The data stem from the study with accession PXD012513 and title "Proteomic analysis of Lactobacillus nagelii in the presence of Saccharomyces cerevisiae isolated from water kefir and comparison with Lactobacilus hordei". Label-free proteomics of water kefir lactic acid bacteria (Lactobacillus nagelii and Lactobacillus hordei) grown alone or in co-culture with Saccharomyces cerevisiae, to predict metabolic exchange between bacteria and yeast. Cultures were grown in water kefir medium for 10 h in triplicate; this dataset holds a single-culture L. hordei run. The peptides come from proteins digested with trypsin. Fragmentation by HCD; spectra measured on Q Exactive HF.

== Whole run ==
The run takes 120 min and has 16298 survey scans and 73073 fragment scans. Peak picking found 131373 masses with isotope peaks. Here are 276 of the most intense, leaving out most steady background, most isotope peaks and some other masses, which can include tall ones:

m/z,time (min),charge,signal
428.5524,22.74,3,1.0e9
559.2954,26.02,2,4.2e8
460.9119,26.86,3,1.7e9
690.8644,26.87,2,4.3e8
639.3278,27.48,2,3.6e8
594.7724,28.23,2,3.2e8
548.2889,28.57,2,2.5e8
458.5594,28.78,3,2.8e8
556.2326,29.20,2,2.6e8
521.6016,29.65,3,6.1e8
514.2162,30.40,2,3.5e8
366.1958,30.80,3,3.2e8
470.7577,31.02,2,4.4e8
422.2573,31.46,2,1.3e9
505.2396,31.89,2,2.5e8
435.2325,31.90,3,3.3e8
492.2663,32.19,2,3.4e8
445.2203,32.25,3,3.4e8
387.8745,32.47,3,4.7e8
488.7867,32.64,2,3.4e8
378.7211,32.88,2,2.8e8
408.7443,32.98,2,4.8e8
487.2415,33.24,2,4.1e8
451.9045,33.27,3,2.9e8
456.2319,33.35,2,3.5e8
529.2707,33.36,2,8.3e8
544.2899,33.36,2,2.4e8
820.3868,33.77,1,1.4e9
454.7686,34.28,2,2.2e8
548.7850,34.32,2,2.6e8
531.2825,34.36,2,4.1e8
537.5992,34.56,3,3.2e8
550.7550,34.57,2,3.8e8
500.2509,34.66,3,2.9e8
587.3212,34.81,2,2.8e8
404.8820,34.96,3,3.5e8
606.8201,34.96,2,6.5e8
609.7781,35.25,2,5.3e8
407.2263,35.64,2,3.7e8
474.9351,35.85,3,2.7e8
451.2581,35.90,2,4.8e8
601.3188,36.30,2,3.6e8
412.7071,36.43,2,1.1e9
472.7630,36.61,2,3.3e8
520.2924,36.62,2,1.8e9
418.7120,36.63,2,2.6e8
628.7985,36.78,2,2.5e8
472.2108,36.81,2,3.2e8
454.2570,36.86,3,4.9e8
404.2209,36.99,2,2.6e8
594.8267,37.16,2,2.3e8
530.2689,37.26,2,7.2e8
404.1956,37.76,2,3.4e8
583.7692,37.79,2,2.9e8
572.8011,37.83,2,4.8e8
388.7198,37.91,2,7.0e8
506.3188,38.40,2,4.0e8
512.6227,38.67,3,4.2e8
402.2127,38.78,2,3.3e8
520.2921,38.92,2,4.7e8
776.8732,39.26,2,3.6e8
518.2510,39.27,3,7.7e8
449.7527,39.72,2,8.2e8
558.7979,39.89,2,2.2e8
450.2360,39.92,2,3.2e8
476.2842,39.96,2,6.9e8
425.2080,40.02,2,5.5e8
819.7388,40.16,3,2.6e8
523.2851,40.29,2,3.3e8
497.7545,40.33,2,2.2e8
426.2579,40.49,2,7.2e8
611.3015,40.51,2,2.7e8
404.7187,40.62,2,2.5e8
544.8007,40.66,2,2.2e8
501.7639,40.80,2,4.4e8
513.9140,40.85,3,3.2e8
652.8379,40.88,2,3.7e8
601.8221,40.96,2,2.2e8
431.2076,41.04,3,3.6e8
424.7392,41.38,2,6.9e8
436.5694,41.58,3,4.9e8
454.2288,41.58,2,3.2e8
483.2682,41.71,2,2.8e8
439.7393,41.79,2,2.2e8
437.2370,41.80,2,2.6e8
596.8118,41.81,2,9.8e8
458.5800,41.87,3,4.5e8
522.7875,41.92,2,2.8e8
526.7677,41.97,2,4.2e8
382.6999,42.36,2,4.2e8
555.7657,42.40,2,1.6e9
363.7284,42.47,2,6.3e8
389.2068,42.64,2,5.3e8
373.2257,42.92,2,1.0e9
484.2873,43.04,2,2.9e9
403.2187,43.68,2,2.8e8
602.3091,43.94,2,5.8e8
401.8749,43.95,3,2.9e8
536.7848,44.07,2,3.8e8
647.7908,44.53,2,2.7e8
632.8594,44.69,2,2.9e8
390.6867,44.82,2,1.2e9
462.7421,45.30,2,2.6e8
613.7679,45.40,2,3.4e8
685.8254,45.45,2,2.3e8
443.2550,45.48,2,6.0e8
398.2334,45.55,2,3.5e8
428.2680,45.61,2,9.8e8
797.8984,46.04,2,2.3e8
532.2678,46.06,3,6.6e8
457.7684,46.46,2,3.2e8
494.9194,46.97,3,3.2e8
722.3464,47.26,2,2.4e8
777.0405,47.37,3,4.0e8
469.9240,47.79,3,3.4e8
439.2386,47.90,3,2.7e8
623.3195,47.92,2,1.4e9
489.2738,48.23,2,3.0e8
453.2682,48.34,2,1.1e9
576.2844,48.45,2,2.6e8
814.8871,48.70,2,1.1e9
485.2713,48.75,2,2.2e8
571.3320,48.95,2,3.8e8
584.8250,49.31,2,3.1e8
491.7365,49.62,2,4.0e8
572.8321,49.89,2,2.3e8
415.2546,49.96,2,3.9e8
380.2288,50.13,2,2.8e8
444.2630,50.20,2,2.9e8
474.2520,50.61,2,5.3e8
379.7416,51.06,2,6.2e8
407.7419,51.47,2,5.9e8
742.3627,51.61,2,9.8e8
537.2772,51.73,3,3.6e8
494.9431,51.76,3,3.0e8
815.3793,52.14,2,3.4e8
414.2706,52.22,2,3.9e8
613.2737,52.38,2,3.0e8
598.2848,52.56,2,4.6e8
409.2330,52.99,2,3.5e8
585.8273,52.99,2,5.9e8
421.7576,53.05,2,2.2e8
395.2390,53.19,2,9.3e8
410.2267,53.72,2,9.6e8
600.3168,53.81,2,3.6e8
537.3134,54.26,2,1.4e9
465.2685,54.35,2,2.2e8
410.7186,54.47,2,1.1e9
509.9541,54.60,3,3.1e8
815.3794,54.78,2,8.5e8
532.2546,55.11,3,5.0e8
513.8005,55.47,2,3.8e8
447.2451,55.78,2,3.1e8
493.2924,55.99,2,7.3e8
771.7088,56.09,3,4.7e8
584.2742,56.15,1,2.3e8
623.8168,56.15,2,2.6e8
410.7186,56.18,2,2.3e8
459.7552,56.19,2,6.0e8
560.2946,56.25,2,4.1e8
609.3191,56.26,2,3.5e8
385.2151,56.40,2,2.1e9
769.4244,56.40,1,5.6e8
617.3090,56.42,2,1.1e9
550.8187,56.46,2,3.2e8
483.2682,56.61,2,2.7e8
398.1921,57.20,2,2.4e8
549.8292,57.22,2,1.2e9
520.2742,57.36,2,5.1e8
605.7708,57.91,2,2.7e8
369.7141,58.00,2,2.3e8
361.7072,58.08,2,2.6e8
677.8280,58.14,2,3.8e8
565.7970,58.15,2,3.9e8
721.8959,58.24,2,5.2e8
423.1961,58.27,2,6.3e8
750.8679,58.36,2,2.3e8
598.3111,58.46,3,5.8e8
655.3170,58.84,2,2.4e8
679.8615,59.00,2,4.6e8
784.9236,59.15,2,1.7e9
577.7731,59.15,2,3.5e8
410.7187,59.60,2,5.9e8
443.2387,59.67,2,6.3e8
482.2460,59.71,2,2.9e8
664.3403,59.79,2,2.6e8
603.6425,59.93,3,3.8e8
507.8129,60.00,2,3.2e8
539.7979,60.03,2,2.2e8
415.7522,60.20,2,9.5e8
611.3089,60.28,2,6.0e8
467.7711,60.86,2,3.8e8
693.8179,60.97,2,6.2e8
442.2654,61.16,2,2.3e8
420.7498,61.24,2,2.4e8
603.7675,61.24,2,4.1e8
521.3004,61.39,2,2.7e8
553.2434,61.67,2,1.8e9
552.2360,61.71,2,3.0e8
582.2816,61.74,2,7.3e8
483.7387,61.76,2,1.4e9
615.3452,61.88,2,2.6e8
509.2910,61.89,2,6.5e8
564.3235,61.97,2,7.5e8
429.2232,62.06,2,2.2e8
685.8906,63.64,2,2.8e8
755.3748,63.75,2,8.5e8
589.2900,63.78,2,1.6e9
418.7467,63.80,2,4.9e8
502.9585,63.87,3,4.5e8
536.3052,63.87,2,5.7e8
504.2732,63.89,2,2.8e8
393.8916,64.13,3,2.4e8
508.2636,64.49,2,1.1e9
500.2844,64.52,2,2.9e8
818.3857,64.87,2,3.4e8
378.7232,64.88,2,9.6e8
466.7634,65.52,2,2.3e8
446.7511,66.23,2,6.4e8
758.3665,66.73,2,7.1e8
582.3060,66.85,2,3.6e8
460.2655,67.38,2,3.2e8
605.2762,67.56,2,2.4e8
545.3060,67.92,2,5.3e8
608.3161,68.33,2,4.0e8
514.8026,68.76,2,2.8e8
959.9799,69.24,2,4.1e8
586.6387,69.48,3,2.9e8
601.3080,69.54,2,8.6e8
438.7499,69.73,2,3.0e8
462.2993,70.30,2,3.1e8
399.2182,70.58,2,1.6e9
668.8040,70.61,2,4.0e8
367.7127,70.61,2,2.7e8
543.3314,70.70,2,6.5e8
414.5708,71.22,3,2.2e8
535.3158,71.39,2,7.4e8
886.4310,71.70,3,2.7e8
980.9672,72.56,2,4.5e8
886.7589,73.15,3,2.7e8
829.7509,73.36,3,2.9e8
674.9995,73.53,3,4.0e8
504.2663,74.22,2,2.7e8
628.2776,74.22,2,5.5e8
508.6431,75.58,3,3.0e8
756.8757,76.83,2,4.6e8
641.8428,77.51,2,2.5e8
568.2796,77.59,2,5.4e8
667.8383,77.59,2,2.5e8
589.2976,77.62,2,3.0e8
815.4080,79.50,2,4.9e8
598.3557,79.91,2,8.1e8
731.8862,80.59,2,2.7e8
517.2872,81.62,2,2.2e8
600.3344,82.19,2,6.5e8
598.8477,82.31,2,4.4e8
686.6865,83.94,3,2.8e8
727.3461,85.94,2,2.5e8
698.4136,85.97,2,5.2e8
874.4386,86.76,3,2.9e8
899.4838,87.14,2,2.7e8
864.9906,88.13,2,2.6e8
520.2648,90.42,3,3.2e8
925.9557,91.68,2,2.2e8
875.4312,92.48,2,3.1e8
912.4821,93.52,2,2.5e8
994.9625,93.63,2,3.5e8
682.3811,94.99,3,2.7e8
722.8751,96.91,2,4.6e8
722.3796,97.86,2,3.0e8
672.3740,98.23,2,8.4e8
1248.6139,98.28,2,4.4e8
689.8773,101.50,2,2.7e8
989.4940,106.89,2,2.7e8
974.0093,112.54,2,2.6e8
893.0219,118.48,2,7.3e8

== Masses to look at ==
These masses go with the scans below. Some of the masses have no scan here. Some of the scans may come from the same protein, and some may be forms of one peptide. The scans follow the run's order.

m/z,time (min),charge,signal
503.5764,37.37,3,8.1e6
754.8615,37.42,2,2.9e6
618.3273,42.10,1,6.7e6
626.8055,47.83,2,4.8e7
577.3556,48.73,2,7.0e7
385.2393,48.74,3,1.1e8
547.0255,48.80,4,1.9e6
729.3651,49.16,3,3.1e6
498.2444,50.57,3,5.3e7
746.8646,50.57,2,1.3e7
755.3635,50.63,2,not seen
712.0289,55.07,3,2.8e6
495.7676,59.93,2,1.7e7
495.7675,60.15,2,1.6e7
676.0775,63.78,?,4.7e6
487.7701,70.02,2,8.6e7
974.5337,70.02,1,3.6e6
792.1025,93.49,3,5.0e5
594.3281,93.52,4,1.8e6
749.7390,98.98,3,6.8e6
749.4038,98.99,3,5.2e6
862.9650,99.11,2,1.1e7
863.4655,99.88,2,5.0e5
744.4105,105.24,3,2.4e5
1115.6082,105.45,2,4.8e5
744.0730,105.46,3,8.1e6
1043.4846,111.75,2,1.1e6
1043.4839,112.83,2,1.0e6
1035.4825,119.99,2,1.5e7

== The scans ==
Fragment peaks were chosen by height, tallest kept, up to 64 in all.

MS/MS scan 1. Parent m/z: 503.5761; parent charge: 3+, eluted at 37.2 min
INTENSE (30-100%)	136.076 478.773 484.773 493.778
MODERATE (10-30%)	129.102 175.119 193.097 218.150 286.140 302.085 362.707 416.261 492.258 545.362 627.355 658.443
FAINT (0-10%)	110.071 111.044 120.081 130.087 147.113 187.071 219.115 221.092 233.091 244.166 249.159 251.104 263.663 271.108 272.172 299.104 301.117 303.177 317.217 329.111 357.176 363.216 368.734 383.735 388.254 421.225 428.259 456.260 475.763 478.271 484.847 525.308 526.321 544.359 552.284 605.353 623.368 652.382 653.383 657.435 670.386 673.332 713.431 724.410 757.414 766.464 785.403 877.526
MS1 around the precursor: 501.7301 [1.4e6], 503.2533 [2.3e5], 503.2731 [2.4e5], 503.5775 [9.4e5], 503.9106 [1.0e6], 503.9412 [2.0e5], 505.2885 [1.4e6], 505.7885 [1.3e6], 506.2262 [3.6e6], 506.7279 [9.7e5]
Top hit: YDQTHASTLAVM(+15.99)R (confidence 0.90)
Fragment ions: 136.08 -> Y immonium, 175.12 -> y1, 492.26 -> y4, 303.18 -> y5²⁺, 673.33 -> y12²⁺, 421.23 -> y3, 605.35 -> y5, 110.07 -> H immonium, 251.10 -> a2

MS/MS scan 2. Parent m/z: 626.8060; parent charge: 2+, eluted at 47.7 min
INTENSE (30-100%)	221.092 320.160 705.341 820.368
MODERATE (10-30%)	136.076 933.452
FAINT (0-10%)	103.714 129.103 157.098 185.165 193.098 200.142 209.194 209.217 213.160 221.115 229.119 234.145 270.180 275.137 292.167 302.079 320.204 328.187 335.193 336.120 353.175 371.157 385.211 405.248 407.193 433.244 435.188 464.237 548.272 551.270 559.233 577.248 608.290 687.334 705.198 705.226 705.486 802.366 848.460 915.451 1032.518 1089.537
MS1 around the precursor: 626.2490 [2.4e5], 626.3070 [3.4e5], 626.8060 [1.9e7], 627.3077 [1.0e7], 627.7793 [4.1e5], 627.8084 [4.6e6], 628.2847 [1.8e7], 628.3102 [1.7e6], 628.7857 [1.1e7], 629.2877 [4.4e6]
Top hit: YGVIDPGSETSK (confidence 0.99)
Fragment ions: 705.34 -> y7, 320.16 -> b3, 221.09 -> b2, 820.37 -> y8, 933.45 -> y9, 136.08 -> Y immonium, 1089.54 -> y11, 185.17 -> int VI-CO, 405.25 -> a4, 548.27 -> b5, 328.19 -> int VID, 213.16 -> int VI, 687.33 -> y7-H2O, 335.19 -> y3, 608.29 -> y6, 193.10 -> a2, 353.18 -> y7²⁺, 385.21 -> int GVID, 129.10 -> y1-H2O, 433.24 -> b4, 1032.52 -> y10, 234.15 -> y2, 292.17 -> a3, 551.27 -> y5, 559.23 -> int PGSETS, 157.10 -> int GV, 229.12 -> int ID, 270.18 -> int GVI, 464.24 -> y4, 371.16 -> int PGSE

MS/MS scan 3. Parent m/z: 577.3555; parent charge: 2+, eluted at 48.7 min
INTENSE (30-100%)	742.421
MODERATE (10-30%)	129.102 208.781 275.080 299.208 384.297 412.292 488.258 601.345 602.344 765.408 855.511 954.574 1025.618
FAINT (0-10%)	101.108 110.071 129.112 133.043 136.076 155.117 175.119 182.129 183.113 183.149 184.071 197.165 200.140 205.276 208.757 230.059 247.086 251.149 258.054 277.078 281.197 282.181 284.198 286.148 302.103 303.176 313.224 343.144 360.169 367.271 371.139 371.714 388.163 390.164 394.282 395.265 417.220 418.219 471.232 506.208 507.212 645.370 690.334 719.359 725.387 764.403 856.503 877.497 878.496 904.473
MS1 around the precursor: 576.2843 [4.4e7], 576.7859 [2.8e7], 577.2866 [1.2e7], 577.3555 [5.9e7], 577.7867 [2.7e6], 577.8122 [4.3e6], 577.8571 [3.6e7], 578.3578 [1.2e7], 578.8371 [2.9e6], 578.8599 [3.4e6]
Top hit: KAVIPAAGLGTR (confidence 0.99)
Fragment ions: 742.42 -> y8, 412.29 -> b4, 384.30 -> a4, 855.51 -> y9, 954.57 -> y10, 1025.62 -> y11, 299.21 -> b3, 281.20 -> b3-H2O, 200.14 -> b2, 394.28 -> b4-H2O, 175.12 -> y1, 645.37 -> y7, 371.71 -> y8²⁺, 182.13 -> b2-H2O, 282.18 -> b3-NH3, 101.11 -> a1, 129.11 -> R immonium, 395.27 -> b4-NH3, 284.20 -> int AVI, 183.11 -> b2-NH3

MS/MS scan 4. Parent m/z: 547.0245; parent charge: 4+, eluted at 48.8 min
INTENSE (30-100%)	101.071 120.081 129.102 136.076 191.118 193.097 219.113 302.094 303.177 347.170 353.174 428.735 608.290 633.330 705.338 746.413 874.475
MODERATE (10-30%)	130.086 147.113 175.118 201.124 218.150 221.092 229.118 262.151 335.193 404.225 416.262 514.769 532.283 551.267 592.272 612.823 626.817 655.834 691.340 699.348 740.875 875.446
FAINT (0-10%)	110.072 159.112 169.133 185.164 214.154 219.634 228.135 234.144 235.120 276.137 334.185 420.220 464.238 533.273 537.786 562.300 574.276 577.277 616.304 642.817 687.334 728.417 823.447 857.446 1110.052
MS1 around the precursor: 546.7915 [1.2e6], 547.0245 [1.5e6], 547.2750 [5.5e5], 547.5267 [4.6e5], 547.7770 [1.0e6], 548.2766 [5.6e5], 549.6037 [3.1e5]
Relative to scan 2, the neutral mass is about 932.47 Da heavier. Shared peaks include that scan's y2, y3, y4, y5, y6, y7 and y7²⁺.
Top hit: VPHEEVNKYGVIDPGSETSK (confidence 0.99)
Fragment ions: 353.17 -> y7²⁺, 705.34 -> y7, 136.08 -> Y immonium, 608.29 -> y6, 129.10 -> y1-H2O, 691.34 -> b6, 147.11 -> y1, 551.27 -> y5, 626.82 -> b11²⁺, 740.88 -> b13²⁺, 592.27 -> b5, 335.19 -> y3, 130.09 -> y1-NH3, 234.14 -> y2, 464.24 -> y4, 169.13 -> a2, 110.07 -> H immonium, 577.28 -> b10²⁺, 276.14 -> y5²⁺, 334.19 -> b3, 687.33 -> y7-H2O
Likely also present: AFQLTQTQR, charge 2, m/z 546.79; its peaks: 175.12 -> y1, 219.11 -> b2, 303.18 -> y2, 347.17 -> b3, 404.23 -> y3, 532.28 -> y4, 633.33 -> y5, 746.41 -> y6, 874.48 -> y7

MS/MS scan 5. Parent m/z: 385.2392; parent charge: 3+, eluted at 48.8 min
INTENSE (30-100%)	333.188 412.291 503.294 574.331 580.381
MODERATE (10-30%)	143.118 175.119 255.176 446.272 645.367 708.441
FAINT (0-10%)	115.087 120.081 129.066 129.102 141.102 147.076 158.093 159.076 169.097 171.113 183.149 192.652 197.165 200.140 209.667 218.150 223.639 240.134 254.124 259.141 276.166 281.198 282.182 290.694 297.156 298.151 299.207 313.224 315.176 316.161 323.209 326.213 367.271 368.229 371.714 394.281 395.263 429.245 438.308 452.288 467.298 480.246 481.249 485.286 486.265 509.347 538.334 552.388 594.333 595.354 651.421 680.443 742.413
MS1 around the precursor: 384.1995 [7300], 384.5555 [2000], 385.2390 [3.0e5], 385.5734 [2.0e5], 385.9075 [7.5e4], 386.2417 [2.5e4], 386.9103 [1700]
Same neutral mass as scan 3, at another charge and at about the same time. Shared peaks include scan 3's b2, b3, b4, y1, y7, y8 and y8²⁺.
Top hit: KAVIPAAGLGTR (confidence 0.99)
Fragment ions: 333.19 -> y3, 412.29 -> b4, 503.29 -> y5, 580.38 -> b6, 574.33 -> y6, 446.27 -> y4, 143.12 -> int AV-CO, 708.44 -> b8, 645.37 -> y7, 175.12 -> y1, 255.18 -> b5²⁺, 316.16 -> y3-NH3, 158.09 -> y1-NH3, 299.21 -> b3, 552.39 -> a6, 171.11 -> int AV, 223.64 -> y4²⁺, 276.17 -> y2, 371.71 -> y8²⁺, 169.10 -> int PA, 240.13 -> int PAA, 297.16 -> int PAAG, 326.21 -> b7²⁺, 486.27 -> y5-NH3, 129.07 -> int AG, 651.42 -> b7, 315.18 -> y3-H2O, 141.10 -> b3-H2O²⁺, 394.28 -> b4-H2O, 281.20 -> b3-H2O, 395.26 -> b4-NH3, 509.35 -> b5, 742.41 -> y8, 259.14 -> y2-NH3, 200.14 -> b2, 159.08 -> int GT, 282.18 -> b3-NH3, 429.25 -> y4-NH3, 290.69 -> b6²⁺, 680.44 -> a8, 485.29 -> y5-H2O

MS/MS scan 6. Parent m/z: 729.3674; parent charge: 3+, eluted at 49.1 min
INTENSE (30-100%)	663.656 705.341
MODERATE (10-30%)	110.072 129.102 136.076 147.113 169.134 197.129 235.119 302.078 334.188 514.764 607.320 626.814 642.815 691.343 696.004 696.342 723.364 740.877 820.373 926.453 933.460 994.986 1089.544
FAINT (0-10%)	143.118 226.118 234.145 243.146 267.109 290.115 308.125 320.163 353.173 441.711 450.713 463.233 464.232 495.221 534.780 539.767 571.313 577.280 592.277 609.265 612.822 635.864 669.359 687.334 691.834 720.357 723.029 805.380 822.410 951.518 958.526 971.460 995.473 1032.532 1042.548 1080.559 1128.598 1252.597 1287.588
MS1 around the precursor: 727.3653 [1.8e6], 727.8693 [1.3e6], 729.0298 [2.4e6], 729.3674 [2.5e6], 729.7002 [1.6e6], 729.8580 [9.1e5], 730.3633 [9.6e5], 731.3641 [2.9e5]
Top hit: VPHEEVNKYGVIDPGSETSK picked at isotope +1 (confidence 0.99)
Fragment ions: 705.34 -> y7, 663.66 -> y18³⁺, 933.46 -> y9, 129.10 -> y1-H2O, 820.37 -> y8, 696.34 -> y19³⁺ iso1, 1089.54 -> y11, 136.08 -> Y immonium, 696.00 -> y19³⁺, 110.07 -> H immonium, 994.99 -> y18²⁺, 691.34 -> b6, 169.13 -> a2, 626.81 -> b11²⁺, 740.88 -> b13²⁺, 334.19 -> b3, 147.11 -> y1, 926.45 -> y17²⁺, 723.36 -> precursor-NH3³⁺, 235.12 -> int PH, 197.13 -> b2, 267.11 -> int HE, 577.28 -> b10²⁺, 234.15 -> y2, 687.33 -> y7-H2O, 243.15 -> int NK, 353.17 -> y7²⁺, 805.38 -> b7, 723.03 -> precursor-H2O³⁺, 1252.60 -> y12, 464.23 -> y4, 495.22 -> int HEEV, 1032.53 -> y10, 320.16 -> int YGV, 539.77 -> b9-H2O²⁺, 592.28 -> b5, 463.23 -> b4

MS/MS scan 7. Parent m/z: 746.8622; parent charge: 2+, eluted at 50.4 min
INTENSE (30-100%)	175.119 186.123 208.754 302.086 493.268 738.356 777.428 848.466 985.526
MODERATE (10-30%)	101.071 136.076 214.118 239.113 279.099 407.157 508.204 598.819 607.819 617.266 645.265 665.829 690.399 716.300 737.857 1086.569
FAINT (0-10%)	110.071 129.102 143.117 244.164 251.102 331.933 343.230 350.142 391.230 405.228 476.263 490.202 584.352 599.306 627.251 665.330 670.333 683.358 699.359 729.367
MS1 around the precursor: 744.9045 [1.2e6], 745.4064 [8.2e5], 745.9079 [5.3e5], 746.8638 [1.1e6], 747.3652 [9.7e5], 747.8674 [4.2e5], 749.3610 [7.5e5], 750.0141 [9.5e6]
Relative to scan 1, the neutral mass is about 16.00 Da lighter. Shared peaks include scan 1's y1. Moved by the same mass, divided by the ion's charge: that scan's y3 to 405.23, y4 to 476.26, y12²⁺ to 665.33.
Top hit: YDQTHASTLAVMR (confidence 0.99)
Fragment ions: 848.47 -> y8, 985.53 -> y9, 777.43 -> y7, 493.27 -> y9²⁺, 738.36 -> precursor-NH3²⁺, 175.12 -> y1, 737.86 -> precursor-H2O²⁺, 617.27 -> a5, 645.27 -> b5, 716.30 -> b6, 1086.57 -> y10, 690.40 -> y6, 508.20 -> b4, 407.16 -> b3, 136.08 -> Y immonium, 607.82 -> y11²⁺, 665.83 -> y12²⁺ iso1, 101.07 -> Q immonium, 239.11 -> int TH, 279.10 -> b2, 598.82 -> y11-H2O²⁺, 110.07 -> H immonium, 599.31 -> y11-NH3²⁺, 476.26 -> y4, 627.25 -> b5-H2O, 665.33 -> y12²⁺, 405.23 -> y3, 350.14 -> b6-NH3²⁺, 251.10 -> a2

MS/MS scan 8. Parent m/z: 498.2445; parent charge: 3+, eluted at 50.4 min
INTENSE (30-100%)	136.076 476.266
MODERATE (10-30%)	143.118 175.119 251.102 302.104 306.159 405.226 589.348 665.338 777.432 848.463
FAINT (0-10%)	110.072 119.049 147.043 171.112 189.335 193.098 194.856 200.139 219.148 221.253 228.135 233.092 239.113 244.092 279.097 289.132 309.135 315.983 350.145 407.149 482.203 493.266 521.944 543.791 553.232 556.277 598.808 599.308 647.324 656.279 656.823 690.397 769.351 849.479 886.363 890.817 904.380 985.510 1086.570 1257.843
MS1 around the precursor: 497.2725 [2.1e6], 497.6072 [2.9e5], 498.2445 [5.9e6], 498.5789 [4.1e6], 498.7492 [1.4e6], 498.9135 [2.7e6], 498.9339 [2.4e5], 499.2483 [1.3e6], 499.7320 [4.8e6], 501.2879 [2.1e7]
The same neutral mass as scan 7, at another charge and at about the same time. Recurring here: that scan's y4, y6, y7, y8, y9, y9²⁺, y10 and y12²⁺.
Top hit: YDQTHASTLAVMR (confidence 0.99)
Fragment ions: 136.08 -> Y immonium, 476.27 -> y4, 848.46 -> y8, 405.23 -> y3, 777.43 -> y7, 665.34 -> y12²⁺, 175.12 -> y1, 143.12 -> int AV-CO, 251.10 -> a2, 589.35 -> y5, 306.16 -> y2, 599.31 -> y11-NH3²⁺, 493.27 -> y9²⁺, 110.07 -> H immonium, 279.10 -> b2, 886.36 -> b8-H2O, 904.38 -> b8, 690.40 -> y6, 985.51 -> y9, 244.09 -> int DQ, 239.11 -> int TH, 171.11 -> int AV, 656.82 -> y12-NH3²⁺, 543.79 -> y10²⁺, 1086.57 -> y10, 350.15 -> b6-NH3²⁺, 598.81 -> y11-H2O²⁺, 289.13 -> y2-NH3, 482.20 -> int DQTH, 407.15 -> b3

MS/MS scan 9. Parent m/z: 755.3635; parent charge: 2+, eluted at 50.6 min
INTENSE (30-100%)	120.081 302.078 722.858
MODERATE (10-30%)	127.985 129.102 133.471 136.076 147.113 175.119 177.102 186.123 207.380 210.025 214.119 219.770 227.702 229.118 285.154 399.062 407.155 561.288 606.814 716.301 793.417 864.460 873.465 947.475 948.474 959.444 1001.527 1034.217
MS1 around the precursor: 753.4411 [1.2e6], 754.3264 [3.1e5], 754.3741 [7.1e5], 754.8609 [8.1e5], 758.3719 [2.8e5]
Top hit: YDQTHASTLAVM(+15.99)R picked at isotope +1 (confidence 0.85); alternatively other (confidence 0.15)
Fragment ions: 722.86 -> precursor-CH4SO²⁺, 864.46 -> y8, 1001.53 -> y9, 175.12 -> y1, 793.42 -> y7, 716.30 -> b6, 606.81 -> y11-H2O²⁺, 136.08 -> Y immonium, 407.16 -> b3

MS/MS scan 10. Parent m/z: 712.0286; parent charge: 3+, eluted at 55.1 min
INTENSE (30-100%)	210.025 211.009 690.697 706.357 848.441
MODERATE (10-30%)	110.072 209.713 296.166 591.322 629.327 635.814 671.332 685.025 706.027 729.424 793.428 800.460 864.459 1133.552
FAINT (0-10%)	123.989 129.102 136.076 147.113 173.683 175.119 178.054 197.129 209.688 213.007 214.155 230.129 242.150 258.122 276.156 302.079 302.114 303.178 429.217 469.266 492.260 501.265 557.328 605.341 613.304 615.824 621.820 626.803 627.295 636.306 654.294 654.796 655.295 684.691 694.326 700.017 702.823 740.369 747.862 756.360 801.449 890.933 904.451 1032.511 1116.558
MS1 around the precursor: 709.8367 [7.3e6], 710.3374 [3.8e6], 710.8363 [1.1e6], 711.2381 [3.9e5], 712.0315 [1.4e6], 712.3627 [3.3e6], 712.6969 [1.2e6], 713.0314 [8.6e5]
Relative to scan 1, this peptide measures about 625.36 Da heavier. The peaks in common include scan 1's y1, y4, y5 and y5²⁺.
Top hit: QLIDRYDQTHASTLAVM(+15.99)R (confidence 0.99)
Fragment ions: 690.70 -> precursor-CH4SO³⁺, 706.36 -> precursor-NH3³⁺, 793.43 -> y7, 706.03 -> precursor-H2O³⁺, 110.07 -> H immonium, 635.81 -> b10²⁺, 864.46 -> y8, 671.33 -> b11²⁺, 800.46 -> y8-CH4SO, 729.42 -> y7-CH4SO, 1133.55 -> b9, 175.12 -> y1, 469.27 -> y9-CH4SO²⁺, 501.27 -> y9²⁺, 626.80 -> b10-H2O²⁺, 904.45 -> b7, 136.08 -> Y immonium, 756.36 -> b13-H2O²⁺, 627.30 -> b10-NH3²⁺, 492.26 -> y4, 242.15 -> b2, 605.34 -> y5, 303.18 -> y5²⁺, 1032.51 -> b8, 615.82 -> y11²⁺, 214.16 -> a2

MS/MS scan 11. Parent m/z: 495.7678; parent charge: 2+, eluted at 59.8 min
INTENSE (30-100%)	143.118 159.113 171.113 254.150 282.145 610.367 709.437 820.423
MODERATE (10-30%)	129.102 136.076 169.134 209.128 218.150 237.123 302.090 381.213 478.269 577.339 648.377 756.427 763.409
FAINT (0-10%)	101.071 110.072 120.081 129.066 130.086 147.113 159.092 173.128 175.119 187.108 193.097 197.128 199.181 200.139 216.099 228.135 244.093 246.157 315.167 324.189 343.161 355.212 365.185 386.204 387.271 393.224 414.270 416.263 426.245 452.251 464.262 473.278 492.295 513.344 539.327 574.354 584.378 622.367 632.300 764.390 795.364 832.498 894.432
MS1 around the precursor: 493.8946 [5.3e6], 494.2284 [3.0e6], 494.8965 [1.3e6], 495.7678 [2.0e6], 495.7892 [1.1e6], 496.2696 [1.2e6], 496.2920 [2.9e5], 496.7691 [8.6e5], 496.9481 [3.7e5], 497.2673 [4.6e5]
Top hit: GLGDAVLM(+15.99)AK (confidence 0.99)
Fragment ions: 143.12 -> a2, 820.42 -> y8, 171.11 -> b2, 756.43 -> y8-CH4SO, 478.27 -> y4, 763.41 -> y7, 648.38 -> y6, 129.10 -> y1-H2O, 577.34 -> y5, 218.15 -> y2, 147.11 -> y1, 365.19 -> y3, 244.09 -> int GDA, 200.14 -> a3, 584.38 -> y6-CH4SO, 228.14 -> b3, 414.27 -> y4-CH4SO, 130.09 -> y1-NH3, 343.16 -> b4, 315.17 -> a4, 513.34 -> y5-CH4SO

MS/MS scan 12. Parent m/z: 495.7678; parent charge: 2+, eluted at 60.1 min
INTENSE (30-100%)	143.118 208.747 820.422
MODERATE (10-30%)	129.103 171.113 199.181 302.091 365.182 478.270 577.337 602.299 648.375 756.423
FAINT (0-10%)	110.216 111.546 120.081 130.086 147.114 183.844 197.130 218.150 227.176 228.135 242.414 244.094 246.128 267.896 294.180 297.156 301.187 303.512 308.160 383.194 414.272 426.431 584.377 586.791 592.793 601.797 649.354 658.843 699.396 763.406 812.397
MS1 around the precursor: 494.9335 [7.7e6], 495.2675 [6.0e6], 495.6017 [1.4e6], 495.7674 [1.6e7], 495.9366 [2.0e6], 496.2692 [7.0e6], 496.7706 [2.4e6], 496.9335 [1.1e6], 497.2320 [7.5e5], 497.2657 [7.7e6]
The same precursor as scan 11 and at about the same time. The peaks in common include scan 11's y1, y2, y3, y4, y5, y6, y7 and y8.
Top hit: GLGDAVLM(+15.99)AK (confidence 0.99)
Fragment ions: 143.12 -> a2, 820.42 -> y8, 171.11 -> b2, 756.42 -> y8-CH4SO, 478.27 -> y4, 365.18 -> y3, 648.38 -> y6, 577.34 -> y5, 129.10 -> y1-H2O, 584.38 -> y6-CH4SO, 228.14 -> b3, 414.27 -> y4-CH4SO, 301.19 -> y3-CH4SO, 147.11 -> y1, 763.41 -> y7, 130.09 -> y1-NH3, 218.15 -> y2, 244.09 -> int GDA

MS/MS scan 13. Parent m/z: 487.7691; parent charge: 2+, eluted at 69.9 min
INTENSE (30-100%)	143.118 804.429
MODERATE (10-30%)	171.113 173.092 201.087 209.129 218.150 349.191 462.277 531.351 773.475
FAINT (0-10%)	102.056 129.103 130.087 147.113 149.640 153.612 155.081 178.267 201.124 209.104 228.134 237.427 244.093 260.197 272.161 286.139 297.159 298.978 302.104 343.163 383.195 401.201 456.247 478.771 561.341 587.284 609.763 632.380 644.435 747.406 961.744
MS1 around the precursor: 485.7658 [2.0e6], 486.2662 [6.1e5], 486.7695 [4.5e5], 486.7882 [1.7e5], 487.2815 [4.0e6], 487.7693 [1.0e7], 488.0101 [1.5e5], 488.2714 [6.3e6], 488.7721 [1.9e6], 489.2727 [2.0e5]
Relative to scan 11, the neutral mass is about 16.00 Da lighter. The peaks in common include scan 11's b2, b3, b4, y1 and y2. Shifted by that mass: scan 11's y3 to 349.19, y4 to 462.28, y5 to 561.34, y6 to 632.38, y7 to 747.41.
Top hit: GLGDAVLMAK (confidence 0.99)
Fragment ions: 143.12 -> a2, 804.43 -> y8, 171.11 -> b2, 462.28 -> y4, 349.19 -> y3, 218.15 -> y2, 632.38 -> y6, 343.16 -> b4, 561.34 -> y5, 747.41 -> y7, 244.09 -> int GDA, 147.11 -> y1, 130.09 -> y1-NH3, 478.77 -> precursor-H2O²⁺, 201.12 -> y2-NH3, 286.14 -> int LGD, 129.10 -> y1-H2O, 228.13 -> b3

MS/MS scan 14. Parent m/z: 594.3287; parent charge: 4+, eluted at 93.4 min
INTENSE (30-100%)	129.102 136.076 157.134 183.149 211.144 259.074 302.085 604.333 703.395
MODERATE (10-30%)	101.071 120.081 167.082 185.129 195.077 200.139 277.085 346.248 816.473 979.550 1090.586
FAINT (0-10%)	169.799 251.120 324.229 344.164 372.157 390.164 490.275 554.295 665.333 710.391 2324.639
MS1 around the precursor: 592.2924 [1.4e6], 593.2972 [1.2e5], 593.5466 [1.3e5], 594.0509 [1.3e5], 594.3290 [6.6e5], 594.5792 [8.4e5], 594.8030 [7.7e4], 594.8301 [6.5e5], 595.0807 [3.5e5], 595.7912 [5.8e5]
Top hit: EM(+15.99)LPIIDKPTIQYIVEEAKK (confidence 0.90)
Fragment ions: 259.07 -> b2-H2O, 703.40 -> y6, 183.15 -> int LP-CO, 136.08 -> Y immonium, 129.10 -> y1-H2O, 211.14 -> int LP, 604.33 -> y5, 979.55 -> y8, 346.25 -> y3, 277.09 -> b2, 101.07 -> Q immonium, 200.14 -> int AK, 1090.59 -> y9-NH3, 816.47 -> y7, 324.23 -> int LPI, 554.30 -> y9²⁺, 372.16 -> b3-H2O, 490.28 -> y8²⁺, 390.16 -> b3

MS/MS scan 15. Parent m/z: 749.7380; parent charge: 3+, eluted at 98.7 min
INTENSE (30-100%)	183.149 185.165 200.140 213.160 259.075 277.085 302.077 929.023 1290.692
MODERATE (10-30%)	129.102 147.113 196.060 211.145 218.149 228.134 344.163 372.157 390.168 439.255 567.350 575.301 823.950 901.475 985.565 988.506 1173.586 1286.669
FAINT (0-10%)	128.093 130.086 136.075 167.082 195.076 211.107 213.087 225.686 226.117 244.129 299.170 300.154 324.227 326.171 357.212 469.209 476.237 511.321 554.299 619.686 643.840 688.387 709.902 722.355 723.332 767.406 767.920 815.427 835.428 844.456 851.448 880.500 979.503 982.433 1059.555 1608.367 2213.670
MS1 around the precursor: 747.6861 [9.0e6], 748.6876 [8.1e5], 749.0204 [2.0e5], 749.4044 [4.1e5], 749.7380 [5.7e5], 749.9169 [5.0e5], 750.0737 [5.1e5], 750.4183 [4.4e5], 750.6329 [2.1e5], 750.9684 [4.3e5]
Top hit: EM(+15.99)LPIIDKPTIQYIVEEAK picked at isotope +1 (confidence 0.99)
Fragment ions: 259.08 -> b2-H2O, 277.09 -> b2, 929.02 -> y16²⁺, 213.16 -> int IV, 1290.69 -> y11, 185.17 -> int IV-CO, 183.15 -> int LP-CO, 200.14 -> y2-H2O, 211.15 -> int LP, 390.17 -> b3, 372.16 -> b3-H2O, 129.10 -> y1-H2O, 567.35 -> int PIIDK, 439.26 -> int PIID, 575.30 -> y5, 823.95 -> y14²⁺, 218.15 -> y2, 985.57 -> y17²⁺, 147.11 -> y1, 688.39 -> y6, 213.09 -> b2-CH4SO, 324.23 -> int LPI, 619.69 -> y16³⁺, 130.09 -> y1-NH3, 979.50 -> y8, 851.45 -> y7, 357.21 -> int IDK, 767.41 -> y13²⁺, 709.90 -> y12²⁺, 880.50 -> y15²⁺, 136.08 -> Y immonium, 326.17 -> b3-CH4SO, 476.24 -> y4, 815.43 -> y14-NH3²⁺, 469.21 -> b4-H2O, 244.13 -> int DK

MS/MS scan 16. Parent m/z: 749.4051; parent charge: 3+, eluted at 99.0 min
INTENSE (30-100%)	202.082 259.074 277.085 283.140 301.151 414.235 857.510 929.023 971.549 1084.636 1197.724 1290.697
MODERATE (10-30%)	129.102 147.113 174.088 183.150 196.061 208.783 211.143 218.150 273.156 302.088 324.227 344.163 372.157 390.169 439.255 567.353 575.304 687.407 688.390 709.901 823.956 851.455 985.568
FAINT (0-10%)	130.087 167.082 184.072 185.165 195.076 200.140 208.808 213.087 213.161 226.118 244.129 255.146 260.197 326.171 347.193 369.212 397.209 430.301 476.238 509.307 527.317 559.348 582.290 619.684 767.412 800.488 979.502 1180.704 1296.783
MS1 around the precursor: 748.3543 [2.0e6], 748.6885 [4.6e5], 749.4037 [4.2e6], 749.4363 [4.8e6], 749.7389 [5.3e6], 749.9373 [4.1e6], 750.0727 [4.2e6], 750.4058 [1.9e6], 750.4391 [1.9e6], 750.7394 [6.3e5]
Relative to scan 14, the neutral mass is about 128.09 Da lighter. Recurring here: that scan's b2 and b3. Shifted by that mass: that scan's y3 to 218.15 (y2 here), y5 to 476.24 (y4 here), y6 to 575.30 (y5 here), y7 to 688.39 (y6 here), y8 to 851.46 (y7 here).
Top hit: EM(+15.99)LPIIDKPTIQYIVEEAK (confidence 0.99)
Fragment ions: 277.09 -> b2, 259.07 -> b2-H2O, 929.02 -> y16²⁺, 1290.70 -> y11, 390.17 -> b3, 129.10 -> y1-H2O, 372.16 -> b3-H2O, 823.96 -> y14²⁺, 439.26 -> int PIID, 567.35 -> int PIIDK, 851.46 -> y7, 324.23 -> int LPI, 218.15 -> y2, 147.11 -> y1, 985.57 -> y17²⁺, 575.30 -> y5, 688.39 -> y6, 709.90 -> y12²⁺, 767.41 -> y13²⁺, 979.50 -> y8, 619.68 -> y16³⁺, 476.24 -> y4, 213.09 -> b2-CH4SO, 200.14 -> y2-H2O, 326.17 -> b3-CH4SO, 130.09 -> y1-NH3, 347.19 -> y3, 582.29 -> b5-H2O

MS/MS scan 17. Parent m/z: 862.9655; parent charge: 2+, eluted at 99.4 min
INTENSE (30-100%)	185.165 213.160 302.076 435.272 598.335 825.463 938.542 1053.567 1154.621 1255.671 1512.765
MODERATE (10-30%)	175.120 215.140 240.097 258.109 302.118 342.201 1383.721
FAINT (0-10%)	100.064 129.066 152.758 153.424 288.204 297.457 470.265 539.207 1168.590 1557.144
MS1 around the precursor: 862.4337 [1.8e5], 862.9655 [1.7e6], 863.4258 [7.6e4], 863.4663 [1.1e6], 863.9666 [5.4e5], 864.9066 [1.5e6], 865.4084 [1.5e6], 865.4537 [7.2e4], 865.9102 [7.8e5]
Top hit: LVEQTTDINLYFIR (confidence 0.99)
Fragment ions: 185.17 -> a2, 1255.67 -> y10, 213.16 -> b2, 1154.62 -> y9, 825.46 -> y6, 598.34 -> y4, 1053.57 -> y8, 1512.77 -> y12, 938.54 -> y7, 435.27 -> y3, 240.10 -> int EQ-H2O, 342.20 -> b3, 175.12 -> y1, 1383.72 -> y11, 258.11 -> int EQ, 288.20 -> y2, 470.27 -> b4

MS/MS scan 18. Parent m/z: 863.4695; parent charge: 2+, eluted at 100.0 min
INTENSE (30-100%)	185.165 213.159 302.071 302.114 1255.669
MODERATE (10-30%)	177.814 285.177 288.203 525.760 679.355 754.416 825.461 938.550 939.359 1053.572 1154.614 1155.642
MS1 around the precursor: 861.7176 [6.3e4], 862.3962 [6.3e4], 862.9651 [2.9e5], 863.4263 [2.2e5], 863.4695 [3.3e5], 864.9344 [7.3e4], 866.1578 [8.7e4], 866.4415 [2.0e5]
Top hit: LVEQTTDINLYFIR picked at isotope +1 (confidence 0.99)
Fragment ions: 185.17 -> a2, 213.16 -> b2, 1255.67 -> y10, 1154.61 -> y9, 938.55 -> y7, 1053.57 -> y8, 825.46 -> y6, 288.20 -> y2

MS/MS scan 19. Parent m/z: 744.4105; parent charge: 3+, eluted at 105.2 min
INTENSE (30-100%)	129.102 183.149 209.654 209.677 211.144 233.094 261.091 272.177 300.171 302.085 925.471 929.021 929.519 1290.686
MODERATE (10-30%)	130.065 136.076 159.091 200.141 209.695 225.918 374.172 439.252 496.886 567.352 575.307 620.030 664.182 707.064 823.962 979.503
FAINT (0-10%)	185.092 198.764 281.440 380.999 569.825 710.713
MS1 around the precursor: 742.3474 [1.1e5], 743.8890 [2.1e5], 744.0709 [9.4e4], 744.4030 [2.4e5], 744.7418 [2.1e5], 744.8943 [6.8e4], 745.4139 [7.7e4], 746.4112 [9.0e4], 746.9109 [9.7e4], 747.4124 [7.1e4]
Top hit: EMLPIIDKPTIQYIVEEAK picked at isotope +1 (confidence 0.85); alternatively other (confidence 0.15)
Fragment ions: 261.09 -> b2, 233.09 -> a2, 929.52 -> y16²⁺ iso1, 929.02 -> y16²⁺, 1290.69 -> y11, 129.10 -> y1-H2O, 823.96 -> y14²⁺, 567.35 -> int PIIDK, 136.08 -> Y immonium, 979.50 -> y8, 374.17 -> b3, 575.31 -> y5, 200.14 -> y2-H2O, 439.25 -> int PIID

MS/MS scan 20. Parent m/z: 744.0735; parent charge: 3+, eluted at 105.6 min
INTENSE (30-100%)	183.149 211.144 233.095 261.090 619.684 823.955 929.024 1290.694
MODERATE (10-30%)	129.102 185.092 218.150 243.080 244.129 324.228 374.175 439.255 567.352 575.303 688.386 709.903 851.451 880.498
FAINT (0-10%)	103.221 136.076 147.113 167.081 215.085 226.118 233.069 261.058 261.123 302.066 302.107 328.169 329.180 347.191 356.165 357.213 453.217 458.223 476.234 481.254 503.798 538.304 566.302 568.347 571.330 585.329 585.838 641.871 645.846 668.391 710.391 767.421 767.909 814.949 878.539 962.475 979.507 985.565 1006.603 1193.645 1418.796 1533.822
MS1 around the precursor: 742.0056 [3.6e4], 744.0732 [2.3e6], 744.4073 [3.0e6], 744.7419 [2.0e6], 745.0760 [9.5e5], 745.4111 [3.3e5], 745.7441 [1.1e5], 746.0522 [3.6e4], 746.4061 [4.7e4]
Against scan 16, this peptide measures about 15.99 Da lighter. Recurring here: scan 16's y8, y11, y12²⁺, y13²⁺, y14²⁺, y16²⁺, y16³⁺ and y17²⁺. Moved by the same mass: scan 16's b2 to 261.09, b3 to 374.18.
Top hit: EMLPIIDKPTIQYIVEEAK (confidence 0.99)
Fragment ions: 261.09 -> b2, 929.02 -> y16²⁺, 233.10 -> a2, 183.15 -> int LP-CO, 1290.69 -> y11, 211.14 -> int LP, 823.96 -> y14²⁺, 619.68 -> y16³⁺, 129.10 -> y1-H2O, 439.26 -> int PIID, 567.35 -> int PIIDK, 851.45 -> y7, 324.23 -> int LPI, 218.15 -> y2, 880.50 -> y15²⁺, 575.30 -> y5, 374.18 -> b3, 688.39 -> y6, 709.90 -> y12²⁺, 243.08 -> b2-H2O, 244.13 -> int DK, 767.42 -> y13²⁺, 979.51 -> y8, 476.23 -> y4, 357.21 -> int IDK, 356.17 -> b3-H2O, 347.19 -> y3, 985.57 -> y17²⁺, 645.85 -> y11²⁺, 329.18 -> y3-H2O, 1533.82 -> y13, 136.08 -> Y immonium, 147.11 -> y1, 453.22 -> b4-H2O, 481.25 -> y8-H2O²⁺, 962.48 -> y8-NH3, 1193.65 -> y10, 1418.80 -> y12, 458.22 -> y4-H2O, 814.95 -> y14-H2O²⁺, 566.30 -> b5-H2O

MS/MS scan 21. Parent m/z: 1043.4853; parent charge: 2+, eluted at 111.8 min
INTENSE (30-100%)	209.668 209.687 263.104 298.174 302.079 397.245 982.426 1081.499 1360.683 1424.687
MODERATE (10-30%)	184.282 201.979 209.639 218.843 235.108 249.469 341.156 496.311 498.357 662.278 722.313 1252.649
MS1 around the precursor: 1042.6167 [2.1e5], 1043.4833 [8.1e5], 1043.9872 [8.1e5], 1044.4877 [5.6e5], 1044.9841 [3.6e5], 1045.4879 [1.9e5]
Top hit: DFVGNEPFVVM(+15.99)LGDDLM(+15.99)R (confidence 0.90)
Fragment ions: 1424.69 -> y12, 263.10 -> b2, 1360.68 -> y12-CH4SO, 982.43 -> y8, 1081.50 -> y9, 235.11 -> a2, 662.28 -> b6, 722.31 -> y6

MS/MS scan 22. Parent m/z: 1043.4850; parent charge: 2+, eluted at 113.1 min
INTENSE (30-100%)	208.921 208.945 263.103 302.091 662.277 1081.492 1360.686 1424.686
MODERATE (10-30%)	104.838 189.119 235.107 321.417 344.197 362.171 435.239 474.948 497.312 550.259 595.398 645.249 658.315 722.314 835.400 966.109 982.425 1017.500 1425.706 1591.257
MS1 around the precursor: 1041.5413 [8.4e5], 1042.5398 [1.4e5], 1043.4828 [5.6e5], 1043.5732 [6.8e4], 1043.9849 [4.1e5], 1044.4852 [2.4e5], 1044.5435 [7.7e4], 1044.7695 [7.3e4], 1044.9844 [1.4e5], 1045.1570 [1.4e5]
The same precursor as scan 21. Shared peaks include scan 21's b2, b6, y6, y8, y9 and y12.
Top hit: DFVGNEPFVVM(+15.99)LGDDLM(+15.99)R (confidence 0.99)
Fragment ions: 1424.69 -> y12, 263.10 -> b2, 662.28 -> b6, 1081.49 -> y9, 1360.69 -> y12-CH4SO, 362.17 -> b3, 982.43 -> y8, 1017.50 -> y9-CH4SO, 235.11 -> a2, 835.40 -> y7, 550.26 -> y4, 645.25 -> b6-NH3, 435.24 -> y3, 722.31 -> y6, 658.32 -> y6-CH4SO, 344.20 -> int PFV

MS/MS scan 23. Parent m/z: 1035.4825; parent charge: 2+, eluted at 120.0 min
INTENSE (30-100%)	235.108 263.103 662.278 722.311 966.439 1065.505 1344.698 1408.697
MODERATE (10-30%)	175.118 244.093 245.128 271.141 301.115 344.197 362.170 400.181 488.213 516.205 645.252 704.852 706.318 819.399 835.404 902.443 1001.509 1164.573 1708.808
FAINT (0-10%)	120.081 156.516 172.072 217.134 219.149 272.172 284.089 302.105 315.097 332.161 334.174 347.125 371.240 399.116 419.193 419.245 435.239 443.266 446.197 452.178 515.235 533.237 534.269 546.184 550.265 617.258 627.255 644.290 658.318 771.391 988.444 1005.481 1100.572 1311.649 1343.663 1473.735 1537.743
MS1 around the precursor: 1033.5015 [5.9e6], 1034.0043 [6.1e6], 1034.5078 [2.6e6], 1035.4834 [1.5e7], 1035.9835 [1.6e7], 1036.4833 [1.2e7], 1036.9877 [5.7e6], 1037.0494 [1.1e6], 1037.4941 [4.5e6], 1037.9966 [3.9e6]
Against scan 22, this peptide measures about 16.00 Da lighter. Recurring here: that scan's b2, b3, b6, y3, y4, y6 and y7. Shifted by that mass: scan 22's y8 to 966.44, y9 to 1065.51, y12 to 1408.70.
Top hit: DFVGNEPFVVMLGDDLM(+15.99)R (confidence 0.50); alternatively DFVGNEPFVVM(+15.99)LGDDLMR (confidence 0.50)
The fragments leave the site open.
Fragment ions for the first candidate: 1408.70 -> y12, 263.10 -> b2, 1344.70 -> y12-CH4SO, 1065.51 -> y9, 966.44 -> y8, 662.28 -> b6, 235.11 -> a2, 722.31 -> y6, 1001.51 -> y9-CH4SO, 902.44 -> y8-CH4SO, 704.85 -> y12²⁺, 645.25 -> b6-NH3, 1164.57 -> y10, 362.17 -> b3, 301.12 -> int GNE, 400.18 -> int VGNE, 1708.81 -> y15, 245.13 -> int PF, 835.40 -> y7, 175.12 -> y1, 488.21 -> int NEPF, 344.20 -> int PFV, 271.14 -> int VGN, 244.09 -> int NE, 516.21 -> b5-NH3, 1537.74 -> y13, 172.07 -> int GN, 658.32 -> y6-CH4SO, 120.08 -> F immonium, 443.27 -> int PFVV, 217.13 -> int PF-CO, 371.24 -> y3-CH4SO, 533.24 -> b5, 1311.65 -> y11, 550.27 -> y4, 419.19 -> b4, 1005.48 -> b9, 1100.57 -> y10-CH4SO, 988.44 -> b9-NH3, 1473.74 -> y13-CH4SO, 435.24 -> y3, 334.17 -> a3

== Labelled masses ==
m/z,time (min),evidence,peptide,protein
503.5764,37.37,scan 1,YDQTHASTLAVM(+15.99)R,UTP--glucose-1-phosphate uridylyltransferase (A0A3Q8CXX7)
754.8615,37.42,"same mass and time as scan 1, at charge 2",YDQTHASTLAVM(+15.99)R,UTP--glucose-1-phosphate uridylyltransferase (A0A3Q8CXX7)
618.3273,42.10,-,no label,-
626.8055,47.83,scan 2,YGVIDPGSETSK,UTP--glucose-1-phosphate uridylyltransferase (A0A3Q8CXX7)
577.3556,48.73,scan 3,KAVIPAAGLGTR,UTP--glucose-1-phosphate uridylyltransferase (A0A3Q8CXX7)
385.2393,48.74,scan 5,KAVIPAAGLGTR,UTP--glucose-1-phosphate uridylyltransferase (A0A3Q8CXX7)
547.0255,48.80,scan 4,VPHEEVNKYGVIDPGSETSK,UTP--glucose-1-phosphate uridylyltransferase (A0A3Q8CXX7)
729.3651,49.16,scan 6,VPHEEVNKYGVIDPGSETSK picked at isotope +1,UTP--glucose-1-phosphate uridylyltransferase (A0A3Q8CXX7)
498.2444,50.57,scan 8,YDQTHASTLAVMR,UTP--glucose-1-phosphate uridylyltransferase (A0A3Q8CXX7)
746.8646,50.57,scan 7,YDQTHASTLAVMR,UTP--glucose-1-phosphate uridylyltransferase (A0A3Q8CXX7)
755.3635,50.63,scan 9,YDQTHASTLAVM(+15.99)R picked at isotope +1,UTP--glucose-1-phosphate uridylyltransferase (A0A3Q8CXX7)
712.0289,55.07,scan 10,QLIDRYDQTHASTLAVM(+15.99)R,UTP--glucose-1-phosphate uridylyltransferase (A0A3Q8CXX7)
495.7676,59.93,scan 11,GLGDAVLM(+15.99)AK,UTP--glucose-1-phosphate uridylyltransferase (A0A3Q8CXX7)
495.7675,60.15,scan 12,GLGDAVLM(+15.99)AK,UTP--glucose-1-phosphate uridylyltransferase (A0A3Q8CXX7)
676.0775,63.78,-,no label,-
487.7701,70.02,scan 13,GLGDAVLMAK,UTP--glucose-1-phosphate uridylyltransferase (A0A3Q8CXX7)
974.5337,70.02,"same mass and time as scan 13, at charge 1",GLGDAVLMAK,UTP--glucose-1-phosphate uridylyltransferase (A0A3Q8CXX7)
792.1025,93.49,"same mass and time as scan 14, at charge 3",EM(+15.99)LPIIDKPTIQYIVEEAKK,UTP--glucose-1-phosphate uridylyltransferase (A0A3Q8CXX7)
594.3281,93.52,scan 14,EM(+15.99)LPIIDKPTIQYIVEEAKK,UTP--glucose-1-phosphate uridylyltransferase (A0A3Q8CXX7)
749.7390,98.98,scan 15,EM(+15.99)LPIIDKPTIQYIVEEAK picked at isotope +1,UTP--glucose-1-phosphate uridylyltransferase (A0A3Q8CXX7)
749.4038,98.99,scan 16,EM(+15.99)LPIIDKPTIQYIVEEAK,UTP--glucose-1-phosphate uridylyltransferase (A0A3Q8CXX7)
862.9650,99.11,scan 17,LVEQTTDINLYFIR,UTP--glucose-1-phosphate uridylyltransferase (A0A3Q8CXX7)
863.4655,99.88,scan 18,LVEQTTDINLYFIR picked at isotope +1,UTP--glucose-1-phosphate uridylyltransferase (A0A3Q8CXX7)
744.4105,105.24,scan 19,EMLPIIDKPTIQYIVEEAK picked at isotope +1,UTP--glucose-1-phosphate uridylyltransferase (A0A3Q8CXX7)
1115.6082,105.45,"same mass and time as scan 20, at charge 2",EMLPIIDKPTIQYIVEEAK,UTP--glucose-1-phosphate uridylyltransferase (A0A3Q8CXX7)
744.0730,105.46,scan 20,EMLPIIDKPTIQYIVEEAK,UTP--glucose-1-phosphate uridylyltransferase (A0A3Q8CXX7)
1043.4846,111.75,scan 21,DFVGNEPFVVM(+15.99)LGDDLM(+15.99)R,UTP--glucose-1-phosphate uridylyltransferase (A0A3Q8CXX7)
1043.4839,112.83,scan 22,DFVGNEPFVVM(+15.99)LGDDLM(+15.99)R,UTP--glucose-1-phosphate uridylyltransferase (A0A3Q8CXX7)
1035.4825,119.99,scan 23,DFVGNEPFVVMLGDDLM(+15.99)R (site uncertain),UTP--glucose-1-phosphate uridylyltransferase (A0A3Q8CXX7)

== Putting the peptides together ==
- Scans 1, 2, 3, 4, 5, 6, 7, 8, 9, 10, 11, 12, 13, 14, 15, 16, 17, 18, 19, 20, 21, 22 and 23: 10 peptides of UTP--glucose-1-phosphate uridylyltransferase (BSQ49_08840, A0A3Q8CXX7, Liquorilactobacillus hordei). These scans cover residues 5-16, 27-46, 88-101, 107-134 and 142-179 of its 290 residues.